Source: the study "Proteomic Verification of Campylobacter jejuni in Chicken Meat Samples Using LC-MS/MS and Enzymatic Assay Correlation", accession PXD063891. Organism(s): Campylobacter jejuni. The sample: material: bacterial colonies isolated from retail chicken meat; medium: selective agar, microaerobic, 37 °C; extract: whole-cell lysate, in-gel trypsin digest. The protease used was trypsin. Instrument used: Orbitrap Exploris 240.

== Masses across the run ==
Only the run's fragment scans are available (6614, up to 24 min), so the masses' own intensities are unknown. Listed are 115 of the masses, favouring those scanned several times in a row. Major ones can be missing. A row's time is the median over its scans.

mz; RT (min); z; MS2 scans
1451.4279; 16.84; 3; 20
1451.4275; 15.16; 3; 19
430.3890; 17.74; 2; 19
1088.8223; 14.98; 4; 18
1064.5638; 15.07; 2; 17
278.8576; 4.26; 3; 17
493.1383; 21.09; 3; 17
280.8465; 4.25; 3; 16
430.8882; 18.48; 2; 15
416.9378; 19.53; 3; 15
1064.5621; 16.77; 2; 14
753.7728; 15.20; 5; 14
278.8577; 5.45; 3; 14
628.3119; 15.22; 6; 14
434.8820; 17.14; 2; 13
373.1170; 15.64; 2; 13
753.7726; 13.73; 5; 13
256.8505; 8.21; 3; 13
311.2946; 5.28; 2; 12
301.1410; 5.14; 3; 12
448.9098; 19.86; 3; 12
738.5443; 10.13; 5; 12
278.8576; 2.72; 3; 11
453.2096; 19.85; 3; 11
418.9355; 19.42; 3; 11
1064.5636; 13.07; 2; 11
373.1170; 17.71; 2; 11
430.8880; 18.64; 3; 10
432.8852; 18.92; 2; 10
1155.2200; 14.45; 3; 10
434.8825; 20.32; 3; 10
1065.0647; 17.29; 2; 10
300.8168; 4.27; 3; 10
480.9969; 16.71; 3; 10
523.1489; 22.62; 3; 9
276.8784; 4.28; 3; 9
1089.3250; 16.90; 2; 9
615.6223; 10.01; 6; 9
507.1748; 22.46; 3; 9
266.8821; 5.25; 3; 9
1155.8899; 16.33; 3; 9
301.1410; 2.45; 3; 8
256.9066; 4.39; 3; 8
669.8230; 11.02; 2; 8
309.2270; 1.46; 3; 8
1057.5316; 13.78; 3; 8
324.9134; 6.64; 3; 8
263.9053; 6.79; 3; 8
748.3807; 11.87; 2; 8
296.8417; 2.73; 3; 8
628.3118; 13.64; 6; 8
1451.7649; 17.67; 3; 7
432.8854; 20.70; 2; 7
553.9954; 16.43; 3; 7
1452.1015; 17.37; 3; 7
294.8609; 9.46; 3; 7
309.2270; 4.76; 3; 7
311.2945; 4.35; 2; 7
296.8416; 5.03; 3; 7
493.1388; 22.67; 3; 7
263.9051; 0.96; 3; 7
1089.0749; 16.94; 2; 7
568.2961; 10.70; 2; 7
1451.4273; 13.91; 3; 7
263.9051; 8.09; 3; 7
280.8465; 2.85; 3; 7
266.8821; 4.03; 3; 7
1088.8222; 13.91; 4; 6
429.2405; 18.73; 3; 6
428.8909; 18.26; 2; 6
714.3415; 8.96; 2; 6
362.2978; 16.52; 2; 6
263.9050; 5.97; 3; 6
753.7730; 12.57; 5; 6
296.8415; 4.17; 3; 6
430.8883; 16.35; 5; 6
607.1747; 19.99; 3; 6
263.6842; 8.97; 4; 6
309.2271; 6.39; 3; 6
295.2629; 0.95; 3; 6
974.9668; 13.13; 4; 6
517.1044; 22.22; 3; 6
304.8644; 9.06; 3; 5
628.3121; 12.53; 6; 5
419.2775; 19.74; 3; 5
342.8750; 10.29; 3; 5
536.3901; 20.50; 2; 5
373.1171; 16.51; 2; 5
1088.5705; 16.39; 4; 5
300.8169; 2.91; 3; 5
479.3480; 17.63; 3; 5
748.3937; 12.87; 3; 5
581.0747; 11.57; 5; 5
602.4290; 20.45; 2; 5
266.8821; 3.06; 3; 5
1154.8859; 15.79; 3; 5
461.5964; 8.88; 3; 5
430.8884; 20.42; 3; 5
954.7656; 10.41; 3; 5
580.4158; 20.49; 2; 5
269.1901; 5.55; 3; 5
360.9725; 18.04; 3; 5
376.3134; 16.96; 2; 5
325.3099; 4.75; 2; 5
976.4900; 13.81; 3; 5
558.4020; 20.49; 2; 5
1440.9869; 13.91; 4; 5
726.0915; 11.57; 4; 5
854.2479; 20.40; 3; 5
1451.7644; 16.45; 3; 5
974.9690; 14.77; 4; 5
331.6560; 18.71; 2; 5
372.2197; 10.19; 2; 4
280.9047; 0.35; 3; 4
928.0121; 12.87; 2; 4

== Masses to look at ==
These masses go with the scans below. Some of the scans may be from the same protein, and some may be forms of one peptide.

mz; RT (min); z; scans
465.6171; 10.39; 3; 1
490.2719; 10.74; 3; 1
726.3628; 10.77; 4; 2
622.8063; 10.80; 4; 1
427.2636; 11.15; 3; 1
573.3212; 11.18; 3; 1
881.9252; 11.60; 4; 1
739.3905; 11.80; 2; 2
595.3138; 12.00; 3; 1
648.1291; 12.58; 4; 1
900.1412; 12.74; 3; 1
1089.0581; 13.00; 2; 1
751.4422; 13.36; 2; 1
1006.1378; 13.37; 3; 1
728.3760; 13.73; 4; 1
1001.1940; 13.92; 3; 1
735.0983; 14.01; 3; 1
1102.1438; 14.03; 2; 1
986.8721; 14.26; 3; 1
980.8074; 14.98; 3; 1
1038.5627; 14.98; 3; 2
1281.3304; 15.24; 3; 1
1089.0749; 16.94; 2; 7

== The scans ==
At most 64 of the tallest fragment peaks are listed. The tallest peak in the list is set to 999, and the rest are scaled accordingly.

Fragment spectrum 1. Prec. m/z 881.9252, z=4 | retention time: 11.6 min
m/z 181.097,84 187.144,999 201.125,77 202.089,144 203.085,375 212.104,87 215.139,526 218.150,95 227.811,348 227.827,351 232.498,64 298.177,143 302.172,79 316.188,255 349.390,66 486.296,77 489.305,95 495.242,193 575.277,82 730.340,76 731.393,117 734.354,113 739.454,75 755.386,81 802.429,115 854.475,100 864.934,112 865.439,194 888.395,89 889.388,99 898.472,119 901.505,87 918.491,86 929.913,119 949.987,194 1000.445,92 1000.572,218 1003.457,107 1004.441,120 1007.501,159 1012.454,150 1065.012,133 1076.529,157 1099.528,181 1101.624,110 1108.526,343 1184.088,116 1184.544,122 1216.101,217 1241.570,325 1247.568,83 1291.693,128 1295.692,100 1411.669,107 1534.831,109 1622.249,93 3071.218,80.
Annotation: 730.340 (b13^2) | 731.393 (y6) | 802.429 (y7) | 888.395 (b16^2) | 901.505 (y8) | 929.913 (b17-18^2) | 1003.457 (b18-18^2) | 1012.454 (b18^2) | 1101.624 (y10) | 1241.570 (y23-17^2)
Likeliest peptide: LVHPNDHVNMSQSSNDTFPTAMSIVAVEQVEK 60%
From: Fumarate hydratase class II (fumC, O69294), if the peptide is right

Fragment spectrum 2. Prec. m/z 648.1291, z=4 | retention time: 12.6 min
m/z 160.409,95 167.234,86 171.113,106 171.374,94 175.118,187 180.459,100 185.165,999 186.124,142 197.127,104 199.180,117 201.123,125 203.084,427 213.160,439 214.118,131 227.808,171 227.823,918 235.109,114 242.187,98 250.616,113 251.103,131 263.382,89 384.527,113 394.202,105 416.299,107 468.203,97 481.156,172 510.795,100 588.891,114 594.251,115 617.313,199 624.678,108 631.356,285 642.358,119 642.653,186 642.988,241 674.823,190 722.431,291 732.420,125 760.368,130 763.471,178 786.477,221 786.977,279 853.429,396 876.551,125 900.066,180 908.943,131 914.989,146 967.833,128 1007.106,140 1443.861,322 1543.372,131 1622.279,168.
Annotation: 185.165 (a2) | 213.160 (b2) | 481.156 (int SDYD) | 722.431 (y13^2) | 763.471 (y6) | 786.477 (y14^2) | 786.977 (y14^2 M+1) | 876.551 (y7) | 1443.861 (y13)
Likeliest peptide: LVSDYDVIIKPQVSGVIVEKLFK 60%
From: Efflux RND transporter periplasmic adaptor subunit (LZC39_14885, A0AAW5EHM6), if the peptide is right

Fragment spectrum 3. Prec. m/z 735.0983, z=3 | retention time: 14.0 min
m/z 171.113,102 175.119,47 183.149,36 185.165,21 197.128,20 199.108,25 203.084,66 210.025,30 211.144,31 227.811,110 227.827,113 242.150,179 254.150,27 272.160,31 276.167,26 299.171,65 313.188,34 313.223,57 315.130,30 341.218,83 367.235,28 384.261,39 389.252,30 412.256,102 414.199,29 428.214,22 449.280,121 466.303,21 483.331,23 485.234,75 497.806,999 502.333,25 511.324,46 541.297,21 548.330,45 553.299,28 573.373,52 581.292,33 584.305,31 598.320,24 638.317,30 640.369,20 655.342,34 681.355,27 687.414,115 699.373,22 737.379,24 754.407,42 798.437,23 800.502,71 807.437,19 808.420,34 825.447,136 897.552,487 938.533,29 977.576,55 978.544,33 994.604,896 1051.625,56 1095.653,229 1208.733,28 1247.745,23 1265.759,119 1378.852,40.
Annotation: 171.113 (int GI) | 175.119 (y1) | 183.149 (int PL-28) | 199.108 (int TP) | 211.144 (int PL) | 242.150 (b3) | 254.150 (int GIT-18) | 272.160 (int GIT) | 276.167 (y2) | 299.171 (int NAL) | 313.223 (a4) | 315.130 (int ENA) | 341.218 (b4) | 384.261 (a5) | 389.252 (y3) | 412.256 (b5) | 414.199 (int AVEN) | 428.214 (int ENAL) | 449.280 (y8^2) | 483.331 (a6) | 497.806 (y9^2) | 502.333 (y4) | 511.324 (b6) | 548.330 (y10^2) | 573.373 (y5) | 640.369 (b7) | 687.414 (y6) | 737.379 (b8-17) | 754.407 (b8) | 800.502 (y7) | 807.437 (b9-18) | 808.420 (b9-17) | 825.447 (b9) | 897.552 (y8) | 938.533 (b10) | 977.576 (y9-17) | 994.604 (y9) | 1095.653 (y10) | 1208.733 (y11) | 1247.745 (y12-18) | 1265.759 (y12) | 1378.852 (y13)
Likeliest peptide: AGIVAVENALGITPPLNALLTR 99%
From: Nickel-dependent hydrogenase large subunit (BG735_00610, A0A5T0Q1A1)

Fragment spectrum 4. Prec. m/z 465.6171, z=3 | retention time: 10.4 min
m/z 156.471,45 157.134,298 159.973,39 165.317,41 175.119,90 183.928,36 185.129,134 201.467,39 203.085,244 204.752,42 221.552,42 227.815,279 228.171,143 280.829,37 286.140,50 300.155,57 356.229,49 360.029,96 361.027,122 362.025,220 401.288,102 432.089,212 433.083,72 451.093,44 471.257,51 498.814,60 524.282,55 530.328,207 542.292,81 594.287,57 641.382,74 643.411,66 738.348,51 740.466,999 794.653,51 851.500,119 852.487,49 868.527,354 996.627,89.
Annotation: 157.134 (a2) | 175.119 (y1) | 185.129 (b2) | 228.171 (int VK) | 286.140 (int ADV) | 300.155 (b3) | 356.229 (int VKQ) | 401.288 (y3) | 471.257 (int DVKQ) | 498.814 (y8^2) | 530.328 (y4) | 641.382 (y11^2) | 643.411 (y5) | 740.466 (y6) | 851.500 (y7-17) | 868.527 (y7) | 996.627 (y8)
Likeliest peptide: IADVKQPLEIIR 99%
From: Nickel-dependent hydrogenase large subunit (BG735_00610, A0A5T0Q1A1)

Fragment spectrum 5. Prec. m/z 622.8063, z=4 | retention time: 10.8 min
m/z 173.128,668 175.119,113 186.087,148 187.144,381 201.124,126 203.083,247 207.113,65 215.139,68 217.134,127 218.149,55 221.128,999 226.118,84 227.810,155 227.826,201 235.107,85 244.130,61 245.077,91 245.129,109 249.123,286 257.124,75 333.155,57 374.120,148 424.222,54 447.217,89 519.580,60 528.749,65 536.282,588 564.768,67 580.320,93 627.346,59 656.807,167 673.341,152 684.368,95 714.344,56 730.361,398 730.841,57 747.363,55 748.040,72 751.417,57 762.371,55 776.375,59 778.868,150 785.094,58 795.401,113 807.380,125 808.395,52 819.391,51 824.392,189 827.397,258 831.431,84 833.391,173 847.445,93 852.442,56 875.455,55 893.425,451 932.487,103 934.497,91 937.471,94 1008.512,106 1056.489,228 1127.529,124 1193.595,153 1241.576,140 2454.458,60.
Annotation: 175.119 (y1) | 186.087 (int AN) | 207.113 (int AY-28) | 217.134 (int PF-28) | 221.128 (a2) | 235.107 (int AY) | 244.130 (int DK) | 245.129 (int PF) | 249.123 (b2) | 257.124 (int ANA) | 333.155 (int FAN) | 447.217 (y7^2) | 519.580 (y13^3) | 528.749 (y8^2) | 536.282 (y4) | 656.807 (y11^2) | 673.341 (y5) | 714.344 (y19^3) | 730.361 (y6) | 747.363 (y20^3) | 762.371 (b7) | 778.868 (y13^2) | 807.380 (y14^2) | 875.455 (b8) | 893.425 (y7) | 932.487 (b9) | 1056.489 (y8) | 1127.529 (y9) | 1241.576 (y10)
Likeliest peptide: TFVDKGNLGPFANAYYGHPTYR 99%
From: Nickel-dependent hydrogenase large subunit (BG735_00610, A0A5T0Q1A1)

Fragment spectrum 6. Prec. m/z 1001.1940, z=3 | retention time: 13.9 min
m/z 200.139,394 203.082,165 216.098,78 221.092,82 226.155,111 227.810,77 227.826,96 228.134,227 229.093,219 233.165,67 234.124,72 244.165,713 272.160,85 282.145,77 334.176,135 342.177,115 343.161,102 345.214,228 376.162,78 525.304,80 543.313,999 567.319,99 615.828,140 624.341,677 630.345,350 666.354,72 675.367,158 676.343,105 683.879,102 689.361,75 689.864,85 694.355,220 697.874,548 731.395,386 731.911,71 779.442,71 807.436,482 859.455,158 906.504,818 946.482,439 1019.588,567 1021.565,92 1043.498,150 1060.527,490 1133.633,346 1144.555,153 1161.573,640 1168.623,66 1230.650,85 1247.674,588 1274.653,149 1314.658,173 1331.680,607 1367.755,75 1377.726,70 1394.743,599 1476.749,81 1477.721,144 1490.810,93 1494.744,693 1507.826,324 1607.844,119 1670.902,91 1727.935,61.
Annotation: 200.139 (a2) | 216.098 (int TN) | 221.092 (int YG) | 226.155 (y2-18) | 228.134 (b2) | 229.093 (int NN) | 244.165 (y2) | 272.160 (y5^2) | 334.176 (int IYG) | 342.177 (int INN) | 343.161 (b3) | 345.214 (y3) | 376.162 (int NNF) | 525.304 (y5-18) | 543.313 (y5) | 567.319 (b10^2) | 615.828 (b11-17^2) | 624.341 (b11^2) | 630.345 (y6) | 666.354 (a6) | 676.343 (b6-18) | 689.361 (b12-17^2) | 689.864 (b12-17^2 M+1) | 694.355 (b6) | 697.874 (b12^2) | 731.395 (y7) | 779.442 (a7) | 807.436 (b7) | 859.455 (y8) | 906.504 (b8) | 946.482 (y9) | 1019.588 (b9) | 1043.498 (y10-17) | 1060.527 (y10) | 1133.633 (b10) | 1144.555 (y11-17) | 1161.573 (y11) | 1230.650 (b11-17) | 1247.674 (b11) | 1274.653 (y12) | 1314.658 (y13-17) | 1331.680 (y13) | 1377.726 (b12-17) | 1394.743 (b12) | 1477.721 (y14-17) | 1490.810 (b13-17) | 1494.744 (y14) | 1507.826 (b13) | 1670.902 (b14)
Likeliest peptide: NIDLTHIVINNFIYGLTNSQTSPTTPK 99%
From: 2-oxoglutarate ferredoxin oxidoreductase subunit beta (F2N06_04665, A0A3H9R4U1)

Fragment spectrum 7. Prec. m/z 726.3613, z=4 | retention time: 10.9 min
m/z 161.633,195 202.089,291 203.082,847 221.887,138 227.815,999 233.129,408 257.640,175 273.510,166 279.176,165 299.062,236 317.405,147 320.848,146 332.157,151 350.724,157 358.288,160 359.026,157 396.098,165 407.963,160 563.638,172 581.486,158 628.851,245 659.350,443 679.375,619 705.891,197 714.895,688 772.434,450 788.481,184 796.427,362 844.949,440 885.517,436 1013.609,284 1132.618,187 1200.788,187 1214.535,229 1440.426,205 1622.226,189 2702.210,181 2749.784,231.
Annotation: 563.638 (y15^3) | 628.851 (y11^2) | 659.350 (y5) | 679.375 (y12^2) | 705.891 (y13-18^2) | 714.895 (y13^2) | 772.434 (y6) | 796.427 (y14^2) | 844.949 (y15^2) | 885.517 (y7) | 1013.609 (y8) | 1214.535 (b11)
Likeliest peptide: ASDEAFKYTSNPYATGADKLLEVQQR 90%
From: Nickel-dependent hydrogenase large subunit (BG735_00610, A0A5T0Q1A1)

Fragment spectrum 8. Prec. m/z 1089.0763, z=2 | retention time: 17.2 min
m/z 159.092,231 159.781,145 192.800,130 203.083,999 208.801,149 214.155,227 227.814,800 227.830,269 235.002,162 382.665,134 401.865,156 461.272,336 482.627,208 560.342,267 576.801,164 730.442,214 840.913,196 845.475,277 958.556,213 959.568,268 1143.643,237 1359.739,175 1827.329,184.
Annotation: no assignments
Likeliest peptide: none found

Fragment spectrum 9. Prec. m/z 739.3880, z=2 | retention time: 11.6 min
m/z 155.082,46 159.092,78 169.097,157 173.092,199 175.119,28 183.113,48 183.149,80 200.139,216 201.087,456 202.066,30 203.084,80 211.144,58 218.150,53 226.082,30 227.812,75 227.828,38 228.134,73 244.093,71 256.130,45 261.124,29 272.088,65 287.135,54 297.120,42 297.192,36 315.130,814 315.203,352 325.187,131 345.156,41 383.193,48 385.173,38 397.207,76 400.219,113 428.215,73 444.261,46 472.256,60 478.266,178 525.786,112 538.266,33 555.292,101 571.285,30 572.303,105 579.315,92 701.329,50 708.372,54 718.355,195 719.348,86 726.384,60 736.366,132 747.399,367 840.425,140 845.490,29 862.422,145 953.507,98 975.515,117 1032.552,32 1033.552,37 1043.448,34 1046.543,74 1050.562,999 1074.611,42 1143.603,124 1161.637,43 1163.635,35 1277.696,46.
Annotation: 169.097 (int PA) | 173.092 (a2) | 183.149 (int LP-28) | 200.139 (y2-18) | 201.087 (b2) | 211.144 (int LP) | 218.150 (y2) | 226.082 (int EN-18) | 228.134 (int NL) | 244.093 (int EN) | 261.124 (int YP) | 287.135 (a3) | 297.120 (b3-18) | 297.192 (y3-18) | 315.130 (b3) | 315.203 (y3) | 325.187 (int NLP) | 400.219 (a4) | 428.215 (b4) | 472.256 (int PLNF) | 478.266 (y4) | 525.786 (y9^2) | 579.315 (y5) | 708.372 (y6-18) | 726.384 (y6) | 736.366 (int PLNFTY) | 840.425 (y7) | 953.507 (y8) | 1032.552 (y9-18) | 1033.552 (y9-18 M+1) | 1050.562 (y9) | 1277.696 (y11)
Likeliest peptide: AENLPLNFTYPAK 99%
From: Efflux RND transporter periplasmic adaptor subunit (LZC39_14885, A0AAW5EHM6)

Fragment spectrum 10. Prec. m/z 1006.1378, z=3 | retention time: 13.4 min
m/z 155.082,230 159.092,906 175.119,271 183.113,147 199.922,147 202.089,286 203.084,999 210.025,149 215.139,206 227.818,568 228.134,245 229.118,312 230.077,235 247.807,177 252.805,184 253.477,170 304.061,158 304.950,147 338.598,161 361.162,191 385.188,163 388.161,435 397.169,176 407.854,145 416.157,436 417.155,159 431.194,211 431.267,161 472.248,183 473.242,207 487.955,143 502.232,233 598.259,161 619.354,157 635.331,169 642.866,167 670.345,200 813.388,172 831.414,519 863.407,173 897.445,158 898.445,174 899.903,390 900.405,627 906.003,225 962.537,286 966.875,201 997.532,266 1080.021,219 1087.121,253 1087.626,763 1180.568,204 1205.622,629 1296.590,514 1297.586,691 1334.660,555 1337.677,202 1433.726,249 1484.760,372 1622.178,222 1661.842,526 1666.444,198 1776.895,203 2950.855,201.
Annotation: 159.092 (imm. W) | 175.119 (y1) | 230.077 (b3) | 388.161 (a4) | 416.157 (b4) | 831.414 (y14^2) | 1205.622 (y10) | 1334.660 (y11) | 1433.726 (y12)
Likeliest peptide: DGGWIESIGYYNPMVEPEVVKFDSER 90%
From: Small ribosomal subunit protein bS16 (rpsP, A0A5T1MFL4)

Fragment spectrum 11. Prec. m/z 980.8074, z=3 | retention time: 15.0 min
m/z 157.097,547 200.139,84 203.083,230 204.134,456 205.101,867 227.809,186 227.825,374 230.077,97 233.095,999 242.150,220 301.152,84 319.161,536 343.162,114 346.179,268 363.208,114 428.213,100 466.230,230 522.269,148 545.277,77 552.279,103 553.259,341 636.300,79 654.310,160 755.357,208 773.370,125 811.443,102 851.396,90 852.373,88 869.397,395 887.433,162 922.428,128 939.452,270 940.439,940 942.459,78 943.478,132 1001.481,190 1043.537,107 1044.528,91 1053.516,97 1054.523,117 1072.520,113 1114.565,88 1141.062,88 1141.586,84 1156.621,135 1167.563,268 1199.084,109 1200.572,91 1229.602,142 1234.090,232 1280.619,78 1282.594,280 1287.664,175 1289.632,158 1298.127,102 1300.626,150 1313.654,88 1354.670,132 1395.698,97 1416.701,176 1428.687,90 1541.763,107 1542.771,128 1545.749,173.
Annotation: no assignments
Likeliest peptide: no confident match

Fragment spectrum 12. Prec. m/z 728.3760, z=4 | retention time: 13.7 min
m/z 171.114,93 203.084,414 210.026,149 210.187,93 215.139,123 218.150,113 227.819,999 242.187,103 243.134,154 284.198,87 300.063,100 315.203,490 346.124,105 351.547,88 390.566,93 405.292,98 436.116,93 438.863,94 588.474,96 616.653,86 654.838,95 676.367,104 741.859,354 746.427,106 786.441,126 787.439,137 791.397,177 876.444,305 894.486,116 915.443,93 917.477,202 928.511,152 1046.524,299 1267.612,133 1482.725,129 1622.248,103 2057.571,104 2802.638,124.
Annotation: 171.114 (b2) | 218.150 (y2) | 284.198 (int LGL) | 315.203 (y3) | 346.124 (int SEE) | 676.367 (y6) | 741.859 (y13^2) | 786.441 (b8) | 787.439 (y7-17) | 791.397 (y14^2) | 876.444 (y16^2) | 917.477 (b9) | 1046.524 (b10) | 1482.725 (y13)
Likeliest peptide: GISLKESAMELGLVSEEDFAKFVDPAK 90%
From: a variant or close relative of Fumarate hydratase class II (fumC, O69294)

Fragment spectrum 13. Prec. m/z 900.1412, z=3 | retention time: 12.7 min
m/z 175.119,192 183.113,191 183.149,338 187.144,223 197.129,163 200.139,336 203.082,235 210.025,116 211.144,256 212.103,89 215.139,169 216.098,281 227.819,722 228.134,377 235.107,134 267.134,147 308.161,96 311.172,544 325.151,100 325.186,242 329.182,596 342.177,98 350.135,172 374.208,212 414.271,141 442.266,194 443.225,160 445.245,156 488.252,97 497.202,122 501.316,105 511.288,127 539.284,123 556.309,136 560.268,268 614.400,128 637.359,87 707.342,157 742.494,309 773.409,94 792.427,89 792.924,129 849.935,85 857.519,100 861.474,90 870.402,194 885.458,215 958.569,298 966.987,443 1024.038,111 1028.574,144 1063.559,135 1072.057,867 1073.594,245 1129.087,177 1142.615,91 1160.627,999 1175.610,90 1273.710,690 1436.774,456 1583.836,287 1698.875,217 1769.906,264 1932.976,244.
Annotation: 175.119 (y1) | 183.149 (int PI-28) | 187.144 (a2) | 197.129 (b2-18) | 200.139 (int NL-28) | 211.144 (int PI) | 212.103 (int NP) | 215.139 (b2) | 216.098 (int TN) | 228.134 (int NL) | 235.107 (int YA) | 311.172 (b3-18) | 325.186 (int LNP) | 329.182 (b3) | 342.177 (int NLN) | 350.135 (int YAD) | 374.208 (int PIY) | 414.271 (a4) | 442.266 (b4) | 443.225 (int TNLN) | 445.245 (int PIYA) | 488.252 (int NPIY) | 497.202 (int YADF) | 501.316 (y4) | 539.284 (b5-17) | 556.309 (b5) | 560.268 (int PIYAD) | 614.400 (y5) | 637.359 (y11^2) | 707.342 (int PIYADF) | 742.494 (y6) | 792.427 (y13^2) | 792.924 (y13^2 M+1) | 849.935 (y14^2) | 857.519 (y7) | 885.458 (y15^2) | 958.569 (y8) | 966.987 (y16^2) | 1072.057 (y18^2) | 1073.594 (y9) | 1129.087 (y19^2) | 1142.615 (y10-18) | 1160.627 (y10) | 1273.710 (y11) | 1436.774 (y12) | 1583.836 (y13) | 1698.875 (y14) | 1769.906 (y15) | 1932.976 (y16)
Likeliest peptide: ITNLNPIYADFYISDTDKLNIVR 99%
From: Efflux RND transporter periplasmic adaptor subunit (LZC39_14885, A0AAW5EHM6)

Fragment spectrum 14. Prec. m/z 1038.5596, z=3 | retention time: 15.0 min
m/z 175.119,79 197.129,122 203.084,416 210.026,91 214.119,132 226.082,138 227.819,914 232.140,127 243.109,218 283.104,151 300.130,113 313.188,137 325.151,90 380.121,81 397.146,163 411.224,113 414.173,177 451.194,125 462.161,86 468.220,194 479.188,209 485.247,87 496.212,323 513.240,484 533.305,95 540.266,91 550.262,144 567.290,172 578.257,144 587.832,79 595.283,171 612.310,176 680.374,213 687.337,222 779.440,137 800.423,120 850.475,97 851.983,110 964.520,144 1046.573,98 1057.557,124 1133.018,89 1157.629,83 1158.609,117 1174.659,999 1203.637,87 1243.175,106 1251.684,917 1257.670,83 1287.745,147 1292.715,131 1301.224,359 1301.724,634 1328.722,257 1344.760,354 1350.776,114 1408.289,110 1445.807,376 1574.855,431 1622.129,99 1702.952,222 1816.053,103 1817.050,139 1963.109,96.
Annotation: 175.119 (y1) | 197.129 (int VP) | 214.119 (int NV) | 232.140 (y2) | 243.109 (int NQ) | 283.104 (b3-17) | 300.130 (b3) | 313.188 (int NVV) | 397.146 (b4-17) | 411.224 (int PVVD) | 414.173 (b4) | 485.247 (a5) | 496.212 (b5-17) | 513.240 (b5) | 533.305 (y5) | 540.266 (int PVVDE) | 587.832 (y11^2) | 595.283 (b6-17) | 612.310 (b6) | 680.374 (y6) | 687.337 (int PVVDEF) | 779.440 (y7) | 850.475 (y8) | 851.983 (y16^2) | 964.520 (y9) | 1046.573 (y19^2) | 1157.629 (y11-17) | 1174.659 (y11) | 1243.175 (y23-17^2) | 1251.684 (y23^2) | 1287.745 (y12) | 1292.715 (y24-17^2) | 1301.224 (y24^2) | 1301.724 (y24^2 M+1) | 1344.760 (y13) | 1445.807 (y14) | 1574.855 (y15) | 1702.952 (y16) | 1816.053 (y17) | 1817.050 (y17 M+1) | 1963.109 (y18)
Likeliest peptide: GNQNVVPVVDEFLKETGLPLNAVFSTLGR 99%
From: Nickel-dependent hydrogenase large subunit (BG735_00610, A0A5T0Q1A1)

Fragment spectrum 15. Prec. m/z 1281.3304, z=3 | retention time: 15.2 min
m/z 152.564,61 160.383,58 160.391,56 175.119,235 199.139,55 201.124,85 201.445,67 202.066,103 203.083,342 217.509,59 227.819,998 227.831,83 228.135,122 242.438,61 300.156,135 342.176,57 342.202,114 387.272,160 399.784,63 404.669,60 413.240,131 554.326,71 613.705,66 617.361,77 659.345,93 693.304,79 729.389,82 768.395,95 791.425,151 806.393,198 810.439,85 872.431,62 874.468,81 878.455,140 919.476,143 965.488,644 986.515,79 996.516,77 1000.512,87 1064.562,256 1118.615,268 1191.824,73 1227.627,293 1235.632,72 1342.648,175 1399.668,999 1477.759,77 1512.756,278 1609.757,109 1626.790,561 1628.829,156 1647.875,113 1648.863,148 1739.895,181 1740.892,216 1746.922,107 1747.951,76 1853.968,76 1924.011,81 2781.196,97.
Annotation: 175.119 (y1) | 201.124 (a2) | 228.135 (int IN) | 300.156 (int DLA) | 342.202 (b3) | 387.272 (y3) | 413.240 (b4) | 617.361 (y5) | 659.345 (b6-18) | 791.425 (y7) | 806.393 (b7) | 878.455 (y8) | 919.476 (b8) | 965.488 (y9) | 986.515 (b19-18^2) | 1064.562 (y10) | 1118.615 (b10) | 1227.627 (y11) | 1342.648 (y12) | 1399.668 (y13) | 1477.759 (b13) | 1512.756 (y14) | 1609.757 (y15-17) | 1626.790 (y15) | 1647.875 (b15) | 1739.895 (y16) | 1740.892 (y16 M+1) | 1746.922 (b16) | 1924.011 (y18)
Likeliest peptide: IDLAYTEIKAPFDGIVGDALINIGDYVSSSSTELVR 99%
From: Efflux RND transporter periplasmic adaptor subunit (LZC39_14885, A0AAW5EHM6)

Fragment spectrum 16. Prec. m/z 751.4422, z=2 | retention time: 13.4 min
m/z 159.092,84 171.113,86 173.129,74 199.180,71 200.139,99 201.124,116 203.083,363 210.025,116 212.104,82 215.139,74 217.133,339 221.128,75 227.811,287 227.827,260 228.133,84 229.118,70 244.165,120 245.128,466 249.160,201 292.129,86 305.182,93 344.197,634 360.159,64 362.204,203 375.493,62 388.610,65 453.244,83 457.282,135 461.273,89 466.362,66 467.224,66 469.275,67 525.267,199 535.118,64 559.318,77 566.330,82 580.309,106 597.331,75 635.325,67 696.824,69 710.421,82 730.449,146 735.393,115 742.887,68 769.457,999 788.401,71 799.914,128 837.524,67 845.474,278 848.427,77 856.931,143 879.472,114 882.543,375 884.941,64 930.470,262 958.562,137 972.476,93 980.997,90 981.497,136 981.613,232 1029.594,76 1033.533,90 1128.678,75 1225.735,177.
Annotation: 249.160 (a2) | 344.197 (int PFV) | 453.244 (int PLGAN) | 457.282 (int PFVL) | 559.318 (y6) | 566.330 (int PLGANI) | 769.457 (y8) | 882.543 (y9) | 981.613 (y10) | 1128.678 (y11) | 1225.735 (y12)
Likeliest peptide: IYPFVLPLGANIGK 90%
From: Dihydroorotate dehydrogenase (quinone) (LZC39_12965, A0AAW5EJ57)

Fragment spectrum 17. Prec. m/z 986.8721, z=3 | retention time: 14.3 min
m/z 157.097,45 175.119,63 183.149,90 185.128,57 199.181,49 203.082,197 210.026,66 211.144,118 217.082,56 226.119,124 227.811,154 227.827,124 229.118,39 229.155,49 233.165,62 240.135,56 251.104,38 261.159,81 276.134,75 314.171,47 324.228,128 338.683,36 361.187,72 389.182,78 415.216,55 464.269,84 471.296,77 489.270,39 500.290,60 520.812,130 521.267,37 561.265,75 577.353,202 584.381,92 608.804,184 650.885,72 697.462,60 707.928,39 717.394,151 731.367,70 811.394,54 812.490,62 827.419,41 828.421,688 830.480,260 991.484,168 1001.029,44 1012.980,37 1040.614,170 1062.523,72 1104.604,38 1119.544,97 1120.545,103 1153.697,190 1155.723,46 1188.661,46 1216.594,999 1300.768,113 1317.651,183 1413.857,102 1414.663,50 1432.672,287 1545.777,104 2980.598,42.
Annotation: 175.119 (y1) | 183.149 (int IP-28) | 185.128 (b2) | 211.144 (int IP) | 217.082 (int DT) | 226.119 (int PGA) | 229.118 (int ID) | 233.165 (int LF-28) | 261.159 (int LF) | 276.134 (int FQ) | 314.171 (b3) | 324.228 (int IPI) | 389.182 (int PGAY) | 464.269 (b8^2) | 471.296 (int PILF) | 489.270 (int FLID) | 520.812 (b9^2) | 561.265 (y5) | 577.353 (b10^2) | 584.381 (int PILFL) | 608.804 (y12^2) | 650.885 (b11^2) | 697.462 (int PILFLI) | 717.394 (b6) | 731.367 (y7) | 811.394 (y8-17) | 812.490 (b14-18^2) | 828.421 (y8) | 830.480 (b7) | 991.484 (y9) | 1040.614 (b9) | 1062.523 (y10) | 1119.544 (y11) | 1120.545 (y11 M+1) | 1153.697 (b10) | 1216.594 (y12) | 1300.768 (b11) | 1317.651 (y13) | 1413.857 (b12) | 1414.663 (y14-18) | 1432.672 (y14)
Likeliest peptide: LAEKFQIPILFLIDTPGAYPGIGAEER 50% or LAEKFQIPILFLIDTPGAYPGLGAEER 50%
The sequence fits with Ile and with Leu.
From: Acetyl-coenzyme A carboxylase carboxyl transferase subunit alpha (accA, Q9PI62)

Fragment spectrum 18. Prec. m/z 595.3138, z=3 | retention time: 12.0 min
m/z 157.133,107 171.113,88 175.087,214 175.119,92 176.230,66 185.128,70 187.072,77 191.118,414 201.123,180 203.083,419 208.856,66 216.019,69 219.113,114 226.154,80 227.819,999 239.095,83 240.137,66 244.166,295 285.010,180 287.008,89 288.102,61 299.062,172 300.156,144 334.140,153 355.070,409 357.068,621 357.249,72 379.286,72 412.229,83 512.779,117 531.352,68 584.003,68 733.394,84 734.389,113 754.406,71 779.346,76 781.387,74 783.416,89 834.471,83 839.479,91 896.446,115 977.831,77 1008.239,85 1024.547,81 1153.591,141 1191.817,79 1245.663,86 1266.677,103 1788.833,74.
Annotation: 191.118 (a2) | 219.113 (b2) | 226.154 (y2-18) | 244.166 (y2) | 300.156 (int DAL) | 334.140 (b3) | 357.249 (y3) | 512.779 (y8^2) | 733.394 (y6) | 783.416 (y13^2) | 896.446 (y7) | 1024.547 (y8) | 1153.591 (y9) | 1266.677 (y10)
Likeliest peptide: FADALIEKYNFDLPK 99%
From: Trigger factor (tig, Q46108)

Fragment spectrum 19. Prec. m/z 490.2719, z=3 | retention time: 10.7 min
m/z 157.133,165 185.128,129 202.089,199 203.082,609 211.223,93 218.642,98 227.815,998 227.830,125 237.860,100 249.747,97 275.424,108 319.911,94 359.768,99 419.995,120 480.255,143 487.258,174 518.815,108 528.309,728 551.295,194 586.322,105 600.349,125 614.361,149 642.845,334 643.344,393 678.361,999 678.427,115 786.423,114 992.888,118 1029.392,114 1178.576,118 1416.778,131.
Annotation: 157.133 (a2) | 185.128 (b2) | 487.258 (y5) | 528.309 (y9^2) | 600.349 (y6) | 642.845 (y11^2) | 643.344 (y11^2 M+1) | 678.361 (y12^2) | 786.423 (y7)
Likeliest peptide: IANDIRWLASGPR 99%
From: Fumarate hydratase class II (fumC, O69294)

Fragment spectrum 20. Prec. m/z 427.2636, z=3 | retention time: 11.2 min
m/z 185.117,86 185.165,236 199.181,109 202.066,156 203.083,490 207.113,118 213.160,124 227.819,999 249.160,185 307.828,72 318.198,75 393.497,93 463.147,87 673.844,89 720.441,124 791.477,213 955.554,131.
Annotation: 185.165 (a2) | 213.160 (b2) | 720.441 (y6) | 791.477 (y7)
Likeliest peptide: VLIYAFANLKK 90%
From: Fumarate hydratase class II (fumC, O69294)

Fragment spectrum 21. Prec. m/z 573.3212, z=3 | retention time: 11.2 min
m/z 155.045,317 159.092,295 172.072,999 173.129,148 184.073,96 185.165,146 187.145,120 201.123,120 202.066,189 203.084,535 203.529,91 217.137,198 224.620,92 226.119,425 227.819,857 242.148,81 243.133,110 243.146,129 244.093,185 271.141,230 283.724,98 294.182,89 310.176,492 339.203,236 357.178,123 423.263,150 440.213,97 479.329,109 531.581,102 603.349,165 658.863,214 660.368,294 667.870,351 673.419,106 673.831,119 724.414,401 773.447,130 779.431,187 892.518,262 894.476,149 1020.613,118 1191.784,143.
Annotation: 155.045 (b2-17) | 172.072 (b2) | 243.133 (int IE) | 243.146 (a3) | 244.093 (int EN) | 271.141 (b3) | 310.176 (y2) | 357.178 (int LEN) | 423.263 (y3) | 603.349 (y10^2) | 658.863 (y11-18^2) | 667.870 (y11^2) | 724.414 (y12^2) | 779.431 (y6) | 892.518 (y7) | 1020.613 (y8)
Likeliest peptide: GNVIEANKLENLIYK 99%
From: 2-oxoglutarate ferredoxin oxidoreductase subunit beta (F2N06_04665, A0A3H9R4U1)

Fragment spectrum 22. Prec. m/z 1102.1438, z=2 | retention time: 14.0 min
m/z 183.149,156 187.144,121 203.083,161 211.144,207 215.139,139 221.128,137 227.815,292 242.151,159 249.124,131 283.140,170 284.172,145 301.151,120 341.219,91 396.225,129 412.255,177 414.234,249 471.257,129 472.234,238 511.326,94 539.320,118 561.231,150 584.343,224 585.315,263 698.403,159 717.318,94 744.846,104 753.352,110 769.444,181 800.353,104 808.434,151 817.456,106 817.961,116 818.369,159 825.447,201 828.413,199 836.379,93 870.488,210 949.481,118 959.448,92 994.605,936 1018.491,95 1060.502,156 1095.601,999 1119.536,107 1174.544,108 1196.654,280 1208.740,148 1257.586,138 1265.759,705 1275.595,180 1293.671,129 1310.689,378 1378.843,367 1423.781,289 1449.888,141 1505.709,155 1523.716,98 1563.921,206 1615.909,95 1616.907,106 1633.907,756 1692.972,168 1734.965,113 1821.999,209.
Same neutral mass as scan 3, at another charge and at about the same time. The peaks in common include that scan's b4, b5, b6, b9, y9, y11, y12 and y13.
Annotation: 242.151 (b3) | 341.219 (b4) | 396.225 (int PLNA) | 412.255 (b5) | 511.326 (b6) | 825.447 (b9) | 994.605 (y9) | 1208.740 (y11) | 1265.759 (y12) | 1378.843 (y13) | 1449.888 (y14) | 1563.921 (y15) | 1692.972 (y16)
Likeliest peptide: AGIVAVENALGITPPLNALLTR 90%
From: Nickel-dependent hydrogenase large subunit (BG735_00610, A0A5T0Q1A1)

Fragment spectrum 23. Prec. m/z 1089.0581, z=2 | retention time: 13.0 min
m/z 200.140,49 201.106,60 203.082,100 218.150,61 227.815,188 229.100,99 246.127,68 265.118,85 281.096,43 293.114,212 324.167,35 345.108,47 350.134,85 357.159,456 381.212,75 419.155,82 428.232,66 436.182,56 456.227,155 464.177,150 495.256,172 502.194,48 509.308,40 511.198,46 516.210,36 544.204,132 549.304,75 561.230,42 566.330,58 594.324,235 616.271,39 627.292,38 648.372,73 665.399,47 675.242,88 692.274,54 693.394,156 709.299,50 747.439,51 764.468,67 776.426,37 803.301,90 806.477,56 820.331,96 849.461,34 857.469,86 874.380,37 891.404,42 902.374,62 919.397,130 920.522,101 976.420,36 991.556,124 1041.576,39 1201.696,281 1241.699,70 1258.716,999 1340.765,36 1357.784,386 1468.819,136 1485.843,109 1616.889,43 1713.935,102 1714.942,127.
Annotation: 200.140 (y2-18) | 201.106 (int PM-28) | 218.150 (y2) | 229.100 (int PM) | 265.118 (a2) | 293.114 (b2) | 350.134 (b3) | 357.159 (int PMQ) | 381.212 (y3) | 436.182 (a4) | 456.227 (int PMQV) | 464.177 (b4) | 495.256 (y4) | 509.308 (int PLANI) | 544.204 (b5-17) | 561.230 (b5) | 594.324 (y5) | 675.242 (b6-17) | 692.274 (b6) | 693.394 (y6) | 803.301 (b7-17) | 806.477 (y7) | 820.331 (b7) | 857.469 (y16^2) | 891.404 (a8) | 902.374 (b8-17) | 919.397 (b8) | 920.522 (y8) | 976.420 (b9) | 991.556 (y9) | 1201.696 (y11) | 1241.699 (y12-17) | 1258.716 (y12) | 1340.765 (y13-17) | 1357.784 (y13) | 1468.819 (y14-17) | 1485.843 (y14) | 1616.889 (y15) | 1713.935 (y16) | 1714.942 (y16 M+1)
Likeliest peptide: YEGNPMQVGPLANIVVNYAK 99%
From: Nickel-dependent hydrogenase large subunit (BG735_00610, A0A5T0Q1A1)

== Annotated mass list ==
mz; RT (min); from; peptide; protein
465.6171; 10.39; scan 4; IADVKQPLEIIR; Nickel-dependent hydrogenase large subunit (A0A5T0Q1A1)
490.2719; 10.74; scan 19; IANDIRWLASGPR; fumC
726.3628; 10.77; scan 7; ASDEAFKYTSNPYATGADKLLEVQQR; Nickel-dependent hydrogenase large subunit (A0A5T0Q1A1)
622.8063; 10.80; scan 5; TFVDKGNLGPFANAYYGHPTYR; Nickel-dependent hydrogenase large subunit (A0A5T0Q1A1)
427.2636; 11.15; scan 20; VLIYAFANLKK; fumC
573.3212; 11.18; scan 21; GNVIEANKLENLIYK; 2-oxoglutarate ferredoxin oxidoreductase subunit beta (A0A3H9R4U1)
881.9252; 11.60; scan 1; LVHPNDHVNMSQSSNDTFPTAMSIVAVEQVEK (uncertain); fumC, if the peptide is right
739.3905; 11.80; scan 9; AENLPLNFTYPAK; Efflux RND transporter periplasmic adaptor subunit (A0AAW5EHM6)
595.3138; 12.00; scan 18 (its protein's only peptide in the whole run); FADALIEKYNFDLPK; tig (rests on one peptide)
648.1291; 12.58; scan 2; LVSDYDVIIKPQVSGVIVEKLFK (uncertain); Efflux RND transporter periplasmic adaptor subunit (A0AAW5EHM6), if the peptide is right
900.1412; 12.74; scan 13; ITNLNPIYADFYISDTDKLNIVR; Efflux RND transporter periplasmic adaptor subunit (A0AAW5EHM6)
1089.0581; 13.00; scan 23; YEGNPMQVGPLANIVVNYAK; Nickel-dependent hydrogenase large subunit (A0A5T0Q1A1)
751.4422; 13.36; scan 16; IYPFVLPLGANIGK; Dihydroorotate dehydrogenase (quinone) (A0AAW5EJ57)
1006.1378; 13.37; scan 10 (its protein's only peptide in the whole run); DGGWIESIGYYNPMVEPEVVKFDSER; rpsP (rests on one peptide)
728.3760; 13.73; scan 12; GISLKESAMELGLVSEEDFAKFVDPAK; a variant or close relative of fumC
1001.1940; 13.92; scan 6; NIDLTHIVINNFIYGLTNSQTSPTTPK; 2-oxoglutarate ferredoxin oxidoreductase subunit beta (A0A3H9R4U1)
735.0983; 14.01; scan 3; AGIVAVENALGITPPLNALLTR; Nickel-dependent hydrogenase large subunit (A0A5T0Q1A1)
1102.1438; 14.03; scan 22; AGIVAVENALGITPPLNALLTR; Nickel-dependent hydrogenase large subunit (A0A5T0Q1A1)
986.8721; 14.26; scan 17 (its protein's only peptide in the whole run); LAEKFQIPILFLIDTPGAYPGIGAEER (I or L uncertain); accA (rests on one peptide)
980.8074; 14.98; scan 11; unknown; -
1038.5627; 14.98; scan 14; GNQNVVPVVDEFLKETGLPLNAVFSTLGR; Nickel-dependent hydrogenase large subunit (A0A5T0Q1A1)
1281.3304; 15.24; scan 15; IDLAYTEIKAPFDGIVGDALINIGDYVSSSSTELVR; Efflux RND transporter periplasmic adaptor subunit (A0AAW5EHM6)
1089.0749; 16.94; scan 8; unknown; -

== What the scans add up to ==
- Scans 3, 4, 5, 7, 14, 22 and 23: 6 peptides of Nickel-dependent hydrogenase large subunit (BG735_00610, A0A5T0Q1A1). These scans cover residues 72-93, 131-156, 159-180, 378-426 and 528-539 of its 571 residues.
- Scans 6 and 21: 2 peptides of 2-oxoglutarate ferredoxin oxidoreductase subunit beta (F2N06_04665, A0A3H9R4U1). These scans cover residues 113-139 and 172-186 of its 281 residues.
- Scans 9, 13 and 15: 3 peptides of Efflux RND transporter periplasmic adaptor subunit (LZC39_14885, A0AAW5EHM6). These scans cover residues 43-55 and 165-223 of its 235 residues. Scan 2 may belong here too.
- Scans 12, 19 and 20: 3 peptides of Fumarate hydratase class II (fumC, O69294) or of its close relatives. Scan 1 may belong here too.